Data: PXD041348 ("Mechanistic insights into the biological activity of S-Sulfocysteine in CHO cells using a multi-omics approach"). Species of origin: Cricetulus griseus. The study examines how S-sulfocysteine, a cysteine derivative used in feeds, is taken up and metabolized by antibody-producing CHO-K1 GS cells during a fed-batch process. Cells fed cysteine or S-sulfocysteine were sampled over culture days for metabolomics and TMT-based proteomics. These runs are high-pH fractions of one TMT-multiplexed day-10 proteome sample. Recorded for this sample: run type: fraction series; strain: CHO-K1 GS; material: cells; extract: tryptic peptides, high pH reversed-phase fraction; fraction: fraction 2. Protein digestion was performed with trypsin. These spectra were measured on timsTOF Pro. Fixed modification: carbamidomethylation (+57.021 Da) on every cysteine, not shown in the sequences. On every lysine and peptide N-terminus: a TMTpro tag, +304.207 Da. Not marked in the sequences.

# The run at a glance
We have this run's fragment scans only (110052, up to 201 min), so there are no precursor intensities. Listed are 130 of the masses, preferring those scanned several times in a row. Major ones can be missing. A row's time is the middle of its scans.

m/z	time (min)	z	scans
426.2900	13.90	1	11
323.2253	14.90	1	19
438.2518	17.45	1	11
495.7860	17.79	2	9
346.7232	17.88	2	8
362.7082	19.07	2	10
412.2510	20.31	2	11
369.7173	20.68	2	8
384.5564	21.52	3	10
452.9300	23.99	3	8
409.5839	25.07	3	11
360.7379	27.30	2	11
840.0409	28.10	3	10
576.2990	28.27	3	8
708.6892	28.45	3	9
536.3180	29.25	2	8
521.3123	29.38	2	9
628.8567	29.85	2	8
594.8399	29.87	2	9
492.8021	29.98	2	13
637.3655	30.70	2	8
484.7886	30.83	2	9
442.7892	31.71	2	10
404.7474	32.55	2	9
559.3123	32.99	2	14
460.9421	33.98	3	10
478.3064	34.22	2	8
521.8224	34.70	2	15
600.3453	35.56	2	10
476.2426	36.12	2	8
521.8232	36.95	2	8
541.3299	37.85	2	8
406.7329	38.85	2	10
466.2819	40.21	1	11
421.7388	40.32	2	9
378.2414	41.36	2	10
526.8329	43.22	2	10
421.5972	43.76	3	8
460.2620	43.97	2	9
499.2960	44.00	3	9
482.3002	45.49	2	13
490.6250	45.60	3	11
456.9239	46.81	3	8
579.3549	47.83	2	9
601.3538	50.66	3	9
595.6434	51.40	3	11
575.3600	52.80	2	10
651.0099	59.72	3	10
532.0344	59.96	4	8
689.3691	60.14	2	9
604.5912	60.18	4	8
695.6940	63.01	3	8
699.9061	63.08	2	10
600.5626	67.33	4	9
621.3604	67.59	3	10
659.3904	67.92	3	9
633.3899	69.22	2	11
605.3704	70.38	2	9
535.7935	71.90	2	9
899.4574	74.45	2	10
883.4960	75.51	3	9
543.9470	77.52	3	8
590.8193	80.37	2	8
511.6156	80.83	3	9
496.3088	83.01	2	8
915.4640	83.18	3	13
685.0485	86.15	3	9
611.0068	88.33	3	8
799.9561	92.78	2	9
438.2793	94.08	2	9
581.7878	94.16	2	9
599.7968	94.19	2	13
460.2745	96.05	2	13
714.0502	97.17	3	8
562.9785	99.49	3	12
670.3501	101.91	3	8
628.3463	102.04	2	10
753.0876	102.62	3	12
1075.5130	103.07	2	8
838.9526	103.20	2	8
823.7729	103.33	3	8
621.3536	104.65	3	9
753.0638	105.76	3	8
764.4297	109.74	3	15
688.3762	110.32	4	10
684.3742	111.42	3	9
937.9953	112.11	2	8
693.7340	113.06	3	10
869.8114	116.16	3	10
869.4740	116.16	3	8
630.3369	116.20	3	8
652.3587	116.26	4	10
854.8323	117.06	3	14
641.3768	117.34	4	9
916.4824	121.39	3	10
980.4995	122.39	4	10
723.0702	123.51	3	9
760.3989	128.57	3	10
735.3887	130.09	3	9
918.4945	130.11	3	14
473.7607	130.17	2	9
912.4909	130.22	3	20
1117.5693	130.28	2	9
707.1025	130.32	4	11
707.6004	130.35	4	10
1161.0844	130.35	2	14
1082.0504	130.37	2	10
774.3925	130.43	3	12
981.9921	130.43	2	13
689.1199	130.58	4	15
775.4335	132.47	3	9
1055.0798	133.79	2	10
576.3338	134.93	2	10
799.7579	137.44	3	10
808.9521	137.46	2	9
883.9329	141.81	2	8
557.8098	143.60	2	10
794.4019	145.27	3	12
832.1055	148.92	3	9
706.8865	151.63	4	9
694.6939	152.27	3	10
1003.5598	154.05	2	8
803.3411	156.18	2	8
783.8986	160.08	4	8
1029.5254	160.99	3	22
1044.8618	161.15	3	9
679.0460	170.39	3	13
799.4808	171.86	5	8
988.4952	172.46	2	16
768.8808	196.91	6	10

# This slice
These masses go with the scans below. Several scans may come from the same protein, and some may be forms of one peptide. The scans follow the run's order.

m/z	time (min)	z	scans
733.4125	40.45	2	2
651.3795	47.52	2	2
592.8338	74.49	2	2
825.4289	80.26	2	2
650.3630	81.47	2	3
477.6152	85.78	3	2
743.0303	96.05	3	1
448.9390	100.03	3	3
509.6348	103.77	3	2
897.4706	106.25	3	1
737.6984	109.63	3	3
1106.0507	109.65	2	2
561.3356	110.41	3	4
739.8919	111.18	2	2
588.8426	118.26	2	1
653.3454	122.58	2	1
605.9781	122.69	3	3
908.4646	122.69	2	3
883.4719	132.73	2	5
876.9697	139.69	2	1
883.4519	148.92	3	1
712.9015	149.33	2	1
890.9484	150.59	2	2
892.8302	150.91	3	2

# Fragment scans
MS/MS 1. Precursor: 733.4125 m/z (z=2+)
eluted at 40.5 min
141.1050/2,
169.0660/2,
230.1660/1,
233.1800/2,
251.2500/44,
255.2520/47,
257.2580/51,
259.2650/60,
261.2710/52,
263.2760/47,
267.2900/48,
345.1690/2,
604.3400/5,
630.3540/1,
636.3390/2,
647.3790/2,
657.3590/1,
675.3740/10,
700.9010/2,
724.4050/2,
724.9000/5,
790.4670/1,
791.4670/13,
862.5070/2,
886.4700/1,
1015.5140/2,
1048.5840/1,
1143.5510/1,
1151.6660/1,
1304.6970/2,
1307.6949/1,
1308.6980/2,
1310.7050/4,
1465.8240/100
Suggested sequence: NGQAPNEK
Reliability: fairly high, 90%
Other contenders: none close
Identified fragments: 791.47 [y4], 862.51 [y5], 604.34 [b3], 675.37 [b4], 886.47 [b6], 1015.51 [b7], 657.36 [b4-H2O], 647.38 [a4], 724.41 [prec-H2O^2], 724.90 [prec-NH3^2], 1465.82 [prec]

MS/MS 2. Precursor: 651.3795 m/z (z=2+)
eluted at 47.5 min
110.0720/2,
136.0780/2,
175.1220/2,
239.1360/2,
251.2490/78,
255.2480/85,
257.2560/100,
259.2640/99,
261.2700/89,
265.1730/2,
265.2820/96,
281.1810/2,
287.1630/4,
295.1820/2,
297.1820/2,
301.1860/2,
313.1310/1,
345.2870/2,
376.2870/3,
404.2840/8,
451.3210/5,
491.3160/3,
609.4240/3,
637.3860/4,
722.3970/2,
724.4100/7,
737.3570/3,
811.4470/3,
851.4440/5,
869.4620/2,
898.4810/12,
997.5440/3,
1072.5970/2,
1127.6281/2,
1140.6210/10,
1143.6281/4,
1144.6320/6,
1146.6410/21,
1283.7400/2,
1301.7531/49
Suggested sequence: VSSSGEK
Reliability: fairly high, 90%
Other contenders: none close
Identified fragments: 451.32 [y1], 637.39 [y3], 724.41 [y4], 811.45 [y5], 898.48 [y6], 404.28 [b1], 491.32 [b2], 722.40 [b5], 851.44 [b6], 376.29 [a1], 1301.75 [prec]

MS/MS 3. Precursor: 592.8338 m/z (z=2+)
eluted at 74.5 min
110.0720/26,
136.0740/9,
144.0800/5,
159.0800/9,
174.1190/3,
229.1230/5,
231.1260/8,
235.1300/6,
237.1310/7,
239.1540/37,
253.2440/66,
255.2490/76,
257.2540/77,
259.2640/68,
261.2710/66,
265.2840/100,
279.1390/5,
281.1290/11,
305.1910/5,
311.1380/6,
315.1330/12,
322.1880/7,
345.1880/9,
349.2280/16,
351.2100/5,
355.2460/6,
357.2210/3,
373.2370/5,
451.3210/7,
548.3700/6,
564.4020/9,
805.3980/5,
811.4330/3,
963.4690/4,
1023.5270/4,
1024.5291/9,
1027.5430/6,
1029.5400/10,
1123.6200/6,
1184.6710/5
Suggested sequence: no confident match

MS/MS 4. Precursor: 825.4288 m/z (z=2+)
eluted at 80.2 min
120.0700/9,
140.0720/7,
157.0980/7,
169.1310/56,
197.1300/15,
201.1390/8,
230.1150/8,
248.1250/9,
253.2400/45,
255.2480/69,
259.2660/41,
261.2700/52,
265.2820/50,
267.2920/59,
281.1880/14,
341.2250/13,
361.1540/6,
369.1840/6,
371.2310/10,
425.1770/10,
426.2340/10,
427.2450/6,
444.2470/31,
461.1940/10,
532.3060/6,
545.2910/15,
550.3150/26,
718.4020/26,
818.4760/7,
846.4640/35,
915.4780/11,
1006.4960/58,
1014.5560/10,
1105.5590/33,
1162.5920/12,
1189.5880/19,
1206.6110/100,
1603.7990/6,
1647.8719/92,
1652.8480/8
Suggested sequence: none found

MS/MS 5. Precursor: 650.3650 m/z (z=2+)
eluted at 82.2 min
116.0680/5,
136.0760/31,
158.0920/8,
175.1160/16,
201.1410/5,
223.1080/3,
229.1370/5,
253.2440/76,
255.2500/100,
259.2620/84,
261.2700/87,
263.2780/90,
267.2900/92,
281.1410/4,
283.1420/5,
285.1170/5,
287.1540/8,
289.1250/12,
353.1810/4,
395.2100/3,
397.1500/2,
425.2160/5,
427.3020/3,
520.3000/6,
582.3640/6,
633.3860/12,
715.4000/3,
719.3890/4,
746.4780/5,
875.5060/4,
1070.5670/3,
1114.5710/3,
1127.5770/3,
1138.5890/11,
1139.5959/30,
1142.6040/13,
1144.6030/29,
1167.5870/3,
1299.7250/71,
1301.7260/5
Suggested sequence: SQLLESYR
Reliability: medium, 65%
Other contenders: none close
Identified fragments: 175.12 [y1], 425.22 [y3], 520.30 [b2], 633.39 [b3], 746.48 [b4], 875.51 [b5], 158.09 [y1-NH3], 136.08 [Y immonium]

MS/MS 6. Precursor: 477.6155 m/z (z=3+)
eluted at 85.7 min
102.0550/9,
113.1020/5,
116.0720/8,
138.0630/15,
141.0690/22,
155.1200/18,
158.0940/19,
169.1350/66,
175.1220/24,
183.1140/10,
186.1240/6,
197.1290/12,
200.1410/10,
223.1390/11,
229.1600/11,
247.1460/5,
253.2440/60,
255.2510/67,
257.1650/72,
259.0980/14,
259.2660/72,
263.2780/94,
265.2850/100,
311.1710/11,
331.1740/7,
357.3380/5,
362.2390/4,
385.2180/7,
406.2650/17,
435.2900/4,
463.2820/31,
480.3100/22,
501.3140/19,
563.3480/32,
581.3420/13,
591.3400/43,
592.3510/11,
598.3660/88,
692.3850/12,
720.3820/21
Suggested sequence: TGQEIPVNLR
Reliability: high, 99%
Other contenders: none close
Identified fragments: 501.31 [y4], 598.37 [y5], 406.27 [b1], 463.28 [b2], 591.34 [b3], 720.38 [b4], 158.09 [y1-NH3], 385.22 [y3-NH3], 581.34 [y5-NH3], 435.29 [a2], 563.35 [a3], 692.39 [a4], 311.17 [int. PVN], 102.06 [E immonium]

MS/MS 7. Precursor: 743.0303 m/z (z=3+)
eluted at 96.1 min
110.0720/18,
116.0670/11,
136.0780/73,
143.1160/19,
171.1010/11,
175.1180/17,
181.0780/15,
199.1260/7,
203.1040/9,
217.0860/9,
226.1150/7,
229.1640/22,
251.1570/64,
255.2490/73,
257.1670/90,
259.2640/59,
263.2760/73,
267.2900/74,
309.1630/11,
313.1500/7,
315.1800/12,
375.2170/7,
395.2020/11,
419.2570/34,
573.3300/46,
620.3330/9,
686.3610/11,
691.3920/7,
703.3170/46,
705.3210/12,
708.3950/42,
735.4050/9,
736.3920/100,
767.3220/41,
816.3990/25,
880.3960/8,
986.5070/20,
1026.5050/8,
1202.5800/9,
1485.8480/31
Suggested sequence: NPGYPQSEGLLGECM[Oxidation]VR
Reliability: fairly high, 90%
Other contenders: none close
Identified fragments: 175.12 [y1], 767.32 [y6], 880.40 [y7], 419.26 [b1], 573.33 [b3], 736.39 [b4], 703.32 [y6-CH4SO], 816.40 [y7-CH4SO], 986.51 [y9-CH4SO], 1202.58 [y11-CH4SO], 708.40 [a4], 313.15 [int. PQS], 136.08 [Y immonium]

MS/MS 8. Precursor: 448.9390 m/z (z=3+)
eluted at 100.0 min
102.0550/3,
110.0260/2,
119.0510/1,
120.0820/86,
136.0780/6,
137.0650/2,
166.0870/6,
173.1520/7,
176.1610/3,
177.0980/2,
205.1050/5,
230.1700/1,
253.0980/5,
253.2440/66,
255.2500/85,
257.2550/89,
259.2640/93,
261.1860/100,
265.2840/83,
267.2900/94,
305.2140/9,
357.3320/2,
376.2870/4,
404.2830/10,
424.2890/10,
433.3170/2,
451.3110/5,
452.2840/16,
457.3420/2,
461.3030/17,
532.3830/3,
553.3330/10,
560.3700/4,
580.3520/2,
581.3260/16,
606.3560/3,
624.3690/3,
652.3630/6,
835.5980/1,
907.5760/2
Suggested sequence: not identified

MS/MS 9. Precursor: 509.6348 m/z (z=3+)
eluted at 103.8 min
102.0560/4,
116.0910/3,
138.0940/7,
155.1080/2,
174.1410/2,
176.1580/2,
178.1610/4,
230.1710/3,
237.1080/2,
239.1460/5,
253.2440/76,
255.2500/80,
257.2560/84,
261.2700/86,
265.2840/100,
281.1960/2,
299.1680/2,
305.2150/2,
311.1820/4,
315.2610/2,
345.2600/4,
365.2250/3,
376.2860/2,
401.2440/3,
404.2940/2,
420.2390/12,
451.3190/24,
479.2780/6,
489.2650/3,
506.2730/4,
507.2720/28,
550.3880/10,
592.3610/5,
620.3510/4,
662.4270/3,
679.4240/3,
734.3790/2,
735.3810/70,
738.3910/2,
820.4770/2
Suggested sequence: DSLDIEVK
Reliability: high, 99%
Other contenders: none close
Identified fragments: 451.32 [y1], 550.39 [y2], 679.42 [y3], 420.24 [b1], 507.27 [b2], 620.35 [b3], 735.38 [b4], 489.27 [b2-H2O], 479.28 [a2], 592.36 [a3], 102.06 [E immonium], 305.22 [cleaved tag]

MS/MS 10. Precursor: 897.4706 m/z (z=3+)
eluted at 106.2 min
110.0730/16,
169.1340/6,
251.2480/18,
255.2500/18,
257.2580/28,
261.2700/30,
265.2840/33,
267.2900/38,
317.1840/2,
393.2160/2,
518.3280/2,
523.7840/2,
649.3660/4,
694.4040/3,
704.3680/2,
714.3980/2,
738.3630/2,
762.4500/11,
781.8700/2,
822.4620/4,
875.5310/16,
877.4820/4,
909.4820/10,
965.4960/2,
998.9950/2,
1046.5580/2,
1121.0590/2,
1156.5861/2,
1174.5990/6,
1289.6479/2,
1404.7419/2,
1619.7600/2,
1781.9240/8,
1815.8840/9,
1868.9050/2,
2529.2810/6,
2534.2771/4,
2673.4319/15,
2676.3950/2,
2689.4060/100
Suggested sequence: NVMLLPVGSADDGAHSQNEK
Reliability: high, 99%
Other contenders: none close
Identified fragments: 694.40 [y3], 822.46 [y4], 909.48 [y5], 1046.56 [y6], 523.78 [y6^2], 1174.60 [y8], 1289.65 [y9], 738.36 [y11^2], 781.87 [y12^2], 1619.76 [y13], 1815.88 [y15], 518.33 [b2], 649.37 [b3], 762.45 [b4], 875.53 [b5], 1781.92 [b15], 999.00 [b17^2], 1156.59 [y8-H2O], 110.07 [H immonium]

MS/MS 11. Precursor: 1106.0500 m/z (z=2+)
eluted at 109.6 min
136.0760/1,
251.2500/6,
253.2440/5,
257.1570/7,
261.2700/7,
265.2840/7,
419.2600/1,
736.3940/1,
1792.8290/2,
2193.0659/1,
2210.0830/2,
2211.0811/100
Suggested sequence: NPGYPQSEGLLGECMVR
Reliability: low, 60%
Other contenders: none close
Identified fragments: 1792.83 [y16], 419.26 [b1], 736.39 [b4], 257.16 [y2-NH3], 2211.08 [prec], 136.08 [Y immonium]

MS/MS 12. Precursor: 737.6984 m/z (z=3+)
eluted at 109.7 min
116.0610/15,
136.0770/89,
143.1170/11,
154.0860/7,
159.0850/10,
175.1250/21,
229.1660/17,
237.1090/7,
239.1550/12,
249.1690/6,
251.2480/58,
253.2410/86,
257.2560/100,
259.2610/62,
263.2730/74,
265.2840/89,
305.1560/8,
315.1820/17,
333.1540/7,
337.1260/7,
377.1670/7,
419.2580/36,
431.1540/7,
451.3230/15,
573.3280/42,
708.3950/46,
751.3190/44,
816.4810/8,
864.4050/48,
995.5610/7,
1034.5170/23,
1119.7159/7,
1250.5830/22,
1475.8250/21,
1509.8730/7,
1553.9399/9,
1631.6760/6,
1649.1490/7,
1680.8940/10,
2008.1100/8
Relative to scan 7, this peptide measures about 16.00 Da lighter. Shared peaks include scan 7's b1 and b3. Moved by the same mass: that scan's y6 to 751.32, y7 to 864.41.
Suggested sequence: NPGYPQSEGLLGECMVR
Reliability: fairly high, 90%
Other contenders: none close
Identified fragments: 751.32 [y6], 864.41 [y7], 1034.52 [y9], 1250.58 [y11], 419.26 [b1], 573.33 [b3], 136.08 [Y immonium]

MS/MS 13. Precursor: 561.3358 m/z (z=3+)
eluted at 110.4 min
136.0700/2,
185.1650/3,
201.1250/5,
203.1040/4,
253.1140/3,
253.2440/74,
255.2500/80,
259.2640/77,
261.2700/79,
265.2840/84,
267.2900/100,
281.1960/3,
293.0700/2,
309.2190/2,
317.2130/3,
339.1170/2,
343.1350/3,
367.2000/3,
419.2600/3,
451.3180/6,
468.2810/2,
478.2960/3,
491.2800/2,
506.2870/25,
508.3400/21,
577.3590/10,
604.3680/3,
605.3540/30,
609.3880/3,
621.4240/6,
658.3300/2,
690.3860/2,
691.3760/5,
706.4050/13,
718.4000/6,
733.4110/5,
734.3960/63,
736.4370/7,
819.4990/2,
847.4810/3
Suggested sequence: GGSVELVDIGK
Reliability: high, 99%
Other contenders: none close
Identified fragments: 451.32 [y1], 508.34 [y2], 621.42 [y3], 419.26 [b2], 506.29 [b3], 605.35 [b4], 734.40 [b5], 847.48 [b6], 478.30 [a3], 577.36 [a4], 706.41 [a5]

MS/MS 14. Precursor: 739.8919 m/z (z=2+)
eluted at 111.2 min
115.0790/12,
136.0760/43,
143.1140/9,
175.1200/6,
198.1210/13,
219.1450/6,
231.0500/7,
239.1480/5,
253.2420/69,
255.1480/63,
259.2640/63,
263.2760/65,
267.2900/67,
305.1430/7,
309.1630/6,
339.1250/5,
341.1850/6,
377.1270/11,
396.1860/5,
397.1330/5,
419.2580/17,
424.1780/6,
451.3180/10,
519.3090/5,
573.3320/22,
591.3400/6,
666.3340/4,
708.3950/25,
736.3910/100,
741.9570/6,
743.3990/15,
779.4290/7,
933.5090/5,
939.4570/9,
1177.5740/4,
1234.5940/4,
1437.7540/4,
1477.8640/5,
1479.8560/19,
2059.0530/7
Relative to scan 7, the neutral mass is about 748.30 Da lighter. Shared peaks include that scan's b1, b3 and b4.
Suggested sequence: NPGYPQSEGLL
Reliability: high, 99%
Other contenders: none close
Identified fragments: 743.40 [y7], 419.26 [b1], 573.33 [b3], 736.39 [b4], 1177.57 [b8], 1234.59 [b9], 708.40 [a4], 136.08 [Y immonium]

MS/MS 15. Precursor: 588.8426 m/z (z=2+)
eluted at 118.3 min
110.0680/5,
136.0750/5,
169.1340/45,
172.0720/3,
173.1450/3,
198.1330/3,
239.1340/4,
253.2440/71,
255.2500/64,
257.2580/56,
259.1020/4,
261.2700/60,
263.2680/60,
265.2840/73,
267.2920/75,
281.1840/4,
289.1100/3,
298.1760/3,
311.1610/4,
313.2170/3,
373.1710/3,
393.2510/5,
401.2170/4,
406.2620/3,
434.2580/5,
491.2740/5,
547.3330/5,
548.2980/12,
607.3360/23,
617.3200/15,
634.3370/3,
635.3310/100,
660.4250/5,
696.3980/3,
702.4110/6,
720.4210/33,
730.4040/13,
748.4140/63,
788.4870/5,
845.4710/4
Suggested sequence: EGGSIPVTL
Reliability: high, 98%
Other contenders: none close
Identified fragments: 434.26 [b1], 491.27 [b2], 548.30 [b3], 635.33 [b4], 748.41 [b5], 845.47 [b6], 617.32 [b4-H2O], 730.40 [b5-H2O], 406.26 [a1], 607.34 [a4], 720.42 [a5], 298.18 [int. SIP]

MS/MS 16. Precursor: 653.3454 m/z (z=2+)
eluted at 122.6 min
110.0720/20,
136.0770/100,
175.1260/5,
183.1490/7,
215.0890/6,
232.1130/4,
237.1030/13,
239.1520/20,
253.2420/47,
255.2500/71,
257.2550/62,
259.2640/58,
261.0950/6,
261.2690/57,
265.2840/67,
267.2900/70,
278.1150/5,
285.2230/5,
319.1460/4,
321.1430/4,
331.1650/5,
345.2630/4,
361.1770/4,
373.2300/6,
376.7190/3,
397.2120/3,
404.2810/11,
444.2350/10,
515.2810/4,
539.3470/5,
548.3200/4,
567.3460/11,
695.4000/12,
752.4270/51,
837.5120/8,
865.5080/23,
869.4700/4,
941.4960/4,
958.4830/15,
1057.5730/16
Suggested sequence: VYQGLYCV
Reliability: high, 99%
Other contenders: none close
Identified fragments: 278.12 [y2], 404.28 [b1], 567.35 [b2], 695.40 [b3], 752.43 [b4], 865.51 [b5], 539.35 [a2], 837.51 [a5], 136.08 [Y immonium]

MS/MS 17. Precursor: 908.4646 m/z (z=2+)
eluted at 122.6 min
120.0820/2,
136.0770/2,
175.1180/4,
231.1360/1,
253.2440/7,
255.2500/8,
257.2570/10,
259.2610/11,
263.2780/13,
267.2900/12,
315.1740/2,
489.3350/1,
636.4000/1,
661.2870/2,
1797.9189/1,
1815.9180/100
Suggested sequence: AIFQYIDENQDR
Reliability: fairly high, 90%
Other contenders: none close
Identified fragments: 175.12 [y1], 661.29 [y5], 489.34 [b2], 636.40 [b3], 1815.92 [prec], 120.08 [F immonium], 136.08 [Y immonium]

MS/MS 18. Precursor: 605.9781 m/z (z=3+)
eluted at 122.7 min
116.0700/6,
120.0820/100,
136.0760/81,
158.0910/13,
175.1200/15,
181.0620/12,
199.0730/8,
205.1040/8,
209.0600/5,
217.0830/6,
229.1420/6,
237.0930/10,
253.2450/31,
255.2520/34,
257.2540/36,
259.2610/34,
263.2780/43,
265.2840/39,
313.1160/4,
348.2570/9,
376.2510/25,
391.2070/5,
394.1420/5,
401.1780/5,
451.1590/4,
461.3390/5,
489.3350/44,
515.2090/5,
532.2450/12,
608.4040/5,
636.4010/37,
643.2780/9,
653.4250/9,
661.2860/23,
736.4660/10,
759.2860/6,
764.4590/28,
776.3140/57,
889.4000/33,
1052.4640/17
The same neutral mass as scan 17, at another charge and at about the same time. Shared peaks include that scan's b2, b3, y1 and y5.
Suggested sequence: AIFQYIDENQDR
Reliability: high, 99%
Other contenders: none close
Identified fragments: 175.12 [y1], 532.25 [y4], 661.29 [y5], 776.31 [y6], 889.40 [y7], 1052.46 [y8], 376.25 [b1], 489.34 [b2], 636.40 [b3], 764.46 [b4], 158.09 [y1-NH3], 401.18 [y3-NH3], 643.28 [y5-H2O], 759.29 [y6-NH3], 348.26 [a1], 461.34 [a2], 608.40 [a3], 736.47 [a4], 120.08 [F immonium], 136.08 [Y immonium]

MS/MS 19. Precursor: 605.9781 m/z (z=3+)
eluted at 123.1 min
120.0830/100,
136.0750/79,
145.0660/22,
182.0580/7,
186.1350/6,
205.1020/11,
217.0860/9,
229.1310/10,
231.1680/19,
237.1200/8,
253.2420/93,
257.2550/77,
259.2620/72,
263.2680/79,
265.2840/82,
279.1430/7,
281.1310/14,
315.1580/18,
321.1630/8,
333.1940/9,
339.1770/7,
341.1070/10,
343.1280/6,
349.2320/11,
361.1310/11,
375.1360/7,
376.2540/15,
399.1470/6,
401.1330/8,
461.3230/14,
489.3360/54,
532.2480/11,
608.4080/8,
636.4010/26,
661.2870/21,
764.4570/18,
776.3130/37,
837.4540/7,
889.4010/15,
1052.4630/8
The same precursor as scan 18 and at about the same time. Shared peaks include that scan's b2, b3, b4, y4, y5, y6, y7 and y8.
Suggested sequence: AIFQYIDENQDR
Reliability: high, 99%
Other contenders: none close
Identified fragments: 532.25 [y4], 661.29 [y5], 776.31 [y6], 889.40 [y7], 1052.46 [y8], 376.25 [b1], 489.34 [b2], 636.40 [b3], 764.46 [b4], 608.41 [a3], 120.08 [F immonium], 136.08 [Y immonium]

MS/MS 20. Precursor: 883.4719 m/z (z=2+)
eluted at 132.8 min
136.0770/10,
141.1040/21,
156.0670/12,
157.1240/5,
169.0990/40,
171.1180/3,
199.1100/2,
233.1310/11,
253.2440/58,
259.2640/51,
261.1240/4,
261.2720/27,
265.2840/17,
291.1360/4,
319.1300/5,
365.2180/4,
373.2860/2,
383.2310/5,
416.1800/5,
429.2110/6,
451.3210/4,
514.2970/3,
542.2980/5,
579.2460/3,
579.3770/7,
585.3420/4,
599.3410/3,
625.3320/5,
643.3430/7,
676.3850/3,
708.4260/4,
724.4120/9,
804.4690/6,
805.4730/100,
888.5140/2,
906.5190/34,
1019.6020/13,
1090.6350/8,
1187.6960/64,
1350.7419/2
Suggested sequence: unknown

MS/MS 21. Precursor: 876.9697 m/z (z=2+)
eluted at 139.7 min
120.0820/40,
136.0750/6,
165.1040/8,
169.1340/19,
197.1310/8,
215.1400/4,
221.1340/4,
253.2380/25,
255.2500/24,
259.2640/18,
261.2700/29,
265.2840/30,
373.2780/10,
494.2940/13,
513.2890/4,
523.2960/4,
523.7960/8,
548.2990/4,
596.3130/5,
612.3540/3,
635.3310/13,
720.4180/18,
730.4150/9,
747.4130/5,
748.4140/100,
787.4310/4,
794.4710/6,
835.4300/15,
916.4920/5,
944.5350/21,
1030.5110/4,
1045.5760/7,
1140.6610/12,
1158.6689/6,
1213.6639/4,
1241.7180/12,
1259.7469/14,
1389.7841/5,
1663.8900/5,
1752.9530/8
Relative to scan 15, this peptide measures about 576.25 Da heavier. Recurring here: scan 15's b3, b4 and b5.
Suggested sequence: EGGSIPVTLTFQEA
Reliability: high, 99%
Other contenders: none close
Identified fragments: 548.30 [b3], 635.33 [b4], 748.41 [b5], 944.54 [b7], 1045.58 [b8], 1158.67 [b9], 1663.89 [b13], 1140.66 [b9-H2O], 720.42 [a5], 215.14 [int. TL], 120.08 [F immonium]

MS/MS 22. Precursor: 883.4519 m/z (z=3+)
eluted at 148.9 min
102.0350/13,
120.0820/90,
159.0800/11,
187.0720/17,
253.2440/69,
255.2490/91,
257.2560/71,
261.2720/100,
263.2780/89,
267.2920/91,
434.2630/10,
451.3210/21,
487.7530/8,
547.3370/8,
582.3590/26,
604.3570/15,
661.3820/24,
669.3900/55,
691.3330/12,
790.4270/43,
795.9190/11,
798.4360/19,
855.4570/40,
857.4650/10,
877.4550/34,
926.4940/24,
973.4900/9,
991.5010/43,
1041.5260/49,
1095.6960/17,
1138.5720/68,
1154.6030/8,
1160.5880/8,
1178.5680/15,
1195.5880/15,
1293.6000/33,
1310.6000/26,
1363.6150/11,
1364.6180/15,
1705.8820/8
Suggested sequence: ELGGESNFGDALLDAGESMK
Reliability: high, 99%
Other contenders: none close
Identified fragments: 451.32 [y1], 582.36 [y2], 669.39 [y3], 798.44 [y4], 855.46 [y5], 926.49 [y6], 1041.53 [y7], 1154.60 [y8], 434.26 [b1], 547.34 [b2], 604.36 [b3], 661.38 [b4], 790.43 [b5], 877.46 [b6], 991.50 [b7], 1138.57 [b8], 1195.59 [b9], 1310.60 [b10], 973.49 [b7-H2O], 1178.57 [b9-NH3], 1293.60 [b10-NH3], 1364.62 [b11-NH3], 187.07 [int. GE], 120.08 [F immonium]

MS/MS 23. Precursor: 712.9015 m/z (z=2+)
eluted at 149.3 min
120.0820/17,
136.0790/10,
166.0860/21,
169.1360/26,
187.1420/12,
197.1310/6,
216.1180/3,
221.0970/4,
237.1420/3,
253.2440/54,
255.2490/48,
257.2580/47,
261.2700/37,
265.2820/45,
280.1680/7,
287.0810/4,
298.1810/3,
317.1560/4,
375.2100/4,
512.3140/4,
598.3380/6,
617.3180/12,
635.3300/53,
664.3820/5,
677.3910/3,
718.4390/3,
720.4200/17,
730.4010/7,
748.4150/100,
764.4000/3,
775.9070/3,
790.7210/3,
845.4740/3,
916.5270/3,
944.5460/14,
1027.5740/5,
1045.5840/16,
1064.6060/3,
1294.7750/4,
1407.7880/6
Against scan 15, the neutral mass is about 248.12 Da heavier. Recurring here: that scan's b4, b5 and b6.
Suggested sequence: EGGSIPVTLTF
Reliability: high, 99%
Other contenders: none close
Identified fragments: 166.09 [y1], 677.39 [y6], 635.33 [b4], 748.42 [b5], 845.47 [b6], 944.55 [b7], 1045.58 [b8], 617.32 [b4-H2O], 730.40 [b5-H2O], 1027.57 [b8-H2O], 720.42 [a5], 120.08 [F immonium]

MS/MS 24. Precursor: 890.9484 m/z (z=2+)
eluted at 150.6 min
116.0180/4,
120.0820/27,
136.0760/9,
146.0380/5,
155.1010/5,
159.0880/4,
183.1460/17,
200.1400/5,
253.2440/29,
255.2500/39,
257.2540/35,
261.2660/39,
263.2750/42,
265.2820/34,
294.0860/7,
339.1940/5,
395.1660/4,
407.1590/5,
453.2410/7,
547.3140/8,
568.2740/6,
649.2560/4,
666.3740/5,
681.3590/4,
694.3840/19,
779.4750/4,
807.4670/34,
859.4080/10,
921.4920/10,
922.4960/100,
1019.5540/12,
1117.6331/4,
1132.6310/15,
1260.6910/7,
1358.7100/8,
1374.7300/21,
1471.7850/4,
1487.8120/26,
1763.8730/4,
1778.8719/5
Suggested sequence: QNFIDPLQNLCD
Reliability: high, 99%
Other contenders: none close
Identified fragments: 407.16 [y3], 649.26 [y5], 547.31 [b2], 694.38 [b3], 807.47 [b4], 922.50 [b5], 1019.55 [b6], 1132.63 [b7], 1260.69 [b8], 1374.73 [b9], 1487.81 [b10], 779.48 [a4], 120.08 [F immonium]

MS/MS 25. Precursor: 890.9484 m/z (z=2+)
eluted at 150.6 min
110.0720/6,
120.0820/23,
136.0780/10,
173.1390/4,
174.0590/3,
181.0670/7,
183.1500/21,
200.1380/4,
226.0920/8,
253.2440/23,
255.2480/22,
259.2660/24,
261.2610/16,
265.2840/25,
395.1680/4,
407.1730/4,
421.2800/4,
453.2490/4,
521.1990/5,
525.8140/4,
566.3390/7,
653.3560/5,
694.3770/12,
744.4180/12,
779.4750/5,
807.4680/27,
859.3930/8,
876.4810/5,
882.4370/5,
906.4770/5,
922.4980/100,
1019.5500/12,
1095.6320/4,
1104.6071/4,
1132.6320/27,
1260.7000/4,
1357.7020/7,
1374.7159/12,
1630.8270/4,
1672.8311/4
Same precursor as scan 24 and at about the same time. The peaks in common include that scan's b3, b4, b5, b6, b7, b8 and b9.
Suggested sequence: QNFIDPLQNLCD
Reliability: high, 99%
Other contenders: none close
Identified fragments: 521.20 [y4], 859.39 [y7], 694.38 [b3], 807.47 [b4], 922.50 [b5], 1019.55 [b6], 1132.63 [b7], 1260.70 [b8], 1374.72 [b9], 1357.70 [b9-NH3], 1630.83 [b11-NH3], 779.48 [a4], 882.44 [prec-NH3^2], 453.25 [int. PLQN], 120.08 [F immonium]

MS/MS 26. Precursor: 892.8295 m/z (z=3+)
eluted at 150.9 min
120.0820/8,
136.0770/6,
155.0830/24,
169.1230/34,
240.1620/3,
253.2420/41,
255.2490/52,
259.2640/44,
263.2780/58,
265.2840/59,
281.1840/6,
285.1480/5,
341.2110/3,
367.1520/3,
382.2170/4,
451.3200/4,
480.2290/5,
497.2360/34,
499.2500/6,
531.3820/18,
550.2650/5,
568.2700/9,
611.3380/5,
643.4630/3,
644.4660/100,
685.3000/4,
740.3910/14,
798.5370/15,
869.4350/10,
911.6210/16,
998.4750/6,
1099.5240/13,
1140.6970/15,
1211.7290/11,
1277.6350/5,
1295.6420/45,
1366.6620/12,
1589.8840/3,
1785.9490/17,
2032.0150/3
Suggested sequence: ILIPGINDAVAPVTEEECK
Reliability: high, 99%
Other contenders: none close
Identified fragments: 451.32 [y1], 740.39 [y3], 869.44 [y4], 998.48 [y5], 1099.52 [y6], 550.27 [y6^2], 1295.64 [y8], 531.38 [b2], 644.47 [b3], 798.54 [b5], 911.62 [b6], 1140.70 [b8], 1211.73 [b9], 1277.64 [y8-H2O], 497.24 [int. PGIND], 568.27 [int. PGINDA], 685.30 [int. PVTEEE]

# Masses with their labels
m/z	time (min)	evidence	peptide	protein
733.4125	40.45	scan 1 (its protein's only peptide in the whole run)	NGQAPNEK	Cfap298 (rests on one peptide)
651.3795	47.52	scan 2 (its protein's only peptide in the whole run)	VSSSGEK	Itga4 (rests on one peptide)
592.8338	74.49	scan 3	not assigned	-
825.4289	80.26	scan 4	not assigned	-
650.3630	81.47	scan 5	SQLLESYR (uncertain)	Psmd6, if the peptide is right
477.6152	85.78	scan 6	TGQEIPVNLR	Cndp2
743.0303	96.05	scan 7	NPGYPQSEGLLGECM[Oxidation]VR	Sh3gl1
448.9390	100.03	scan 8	not assigned	-
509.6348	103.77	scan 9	DSLDIEVK	Sh3gl1
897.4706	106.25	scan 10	NVMLLPVGSADDGAHSQNEK	Cndp2
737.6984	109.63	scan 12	NPGYPQSEGLLGECMVR	Sh3gl1
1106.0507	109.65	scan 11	NPGYPQSEGLLGECMVR (uncertain)	Sh3gl1, if the peptide is right
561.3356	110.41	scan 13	GGSVELVDIGK	Cndp2
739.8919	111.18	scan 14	NPGYPQSEGLL	Sh3gl1
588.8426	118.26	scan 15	EGGSIPVTL	Cndp2
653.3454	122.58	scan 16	VYQGLYCV	Psmd6
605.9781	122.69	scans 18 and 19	AIFQYIDENQDR	Cndp2
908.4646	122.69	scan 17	AIFQYIDENQDR	Cndp2
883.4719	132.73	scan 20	not assigned	-
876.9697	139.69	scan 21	EGGSIPVTLTFQEA	Cndp2
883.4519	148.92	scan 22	ELGGESNFGDALLDAGESMK	Sh3gl1
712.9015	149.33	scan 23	EGGSIPVTLTF	Cndp2
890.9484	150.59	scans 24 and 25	QNFIDPLQNLCD	Sh3gl1
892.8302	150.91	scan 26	ILIPGINDAVAPVTEEECK	Cndp2

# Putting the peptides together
- Scans 6, 10, 13, 15, 17, 18, 19, 21, 23 and 26: 8 peptides of Cytosolic non-specific dipeptidase (Cndp2, G3I692). These scans cover residues 6-17, 56-66, 150-159, 257-275, 414-427 and 431-450 of its 475 residues.
- Scans 7, 9, 12, 14, 22, 24 and 25: 5 peptides of Endophilin-A2 (Sh3gl1, A0A061I2T1). These scans cover residues 83-99, 103-122 and 129-148 of its 368 residues. Scan 11 may belong here too.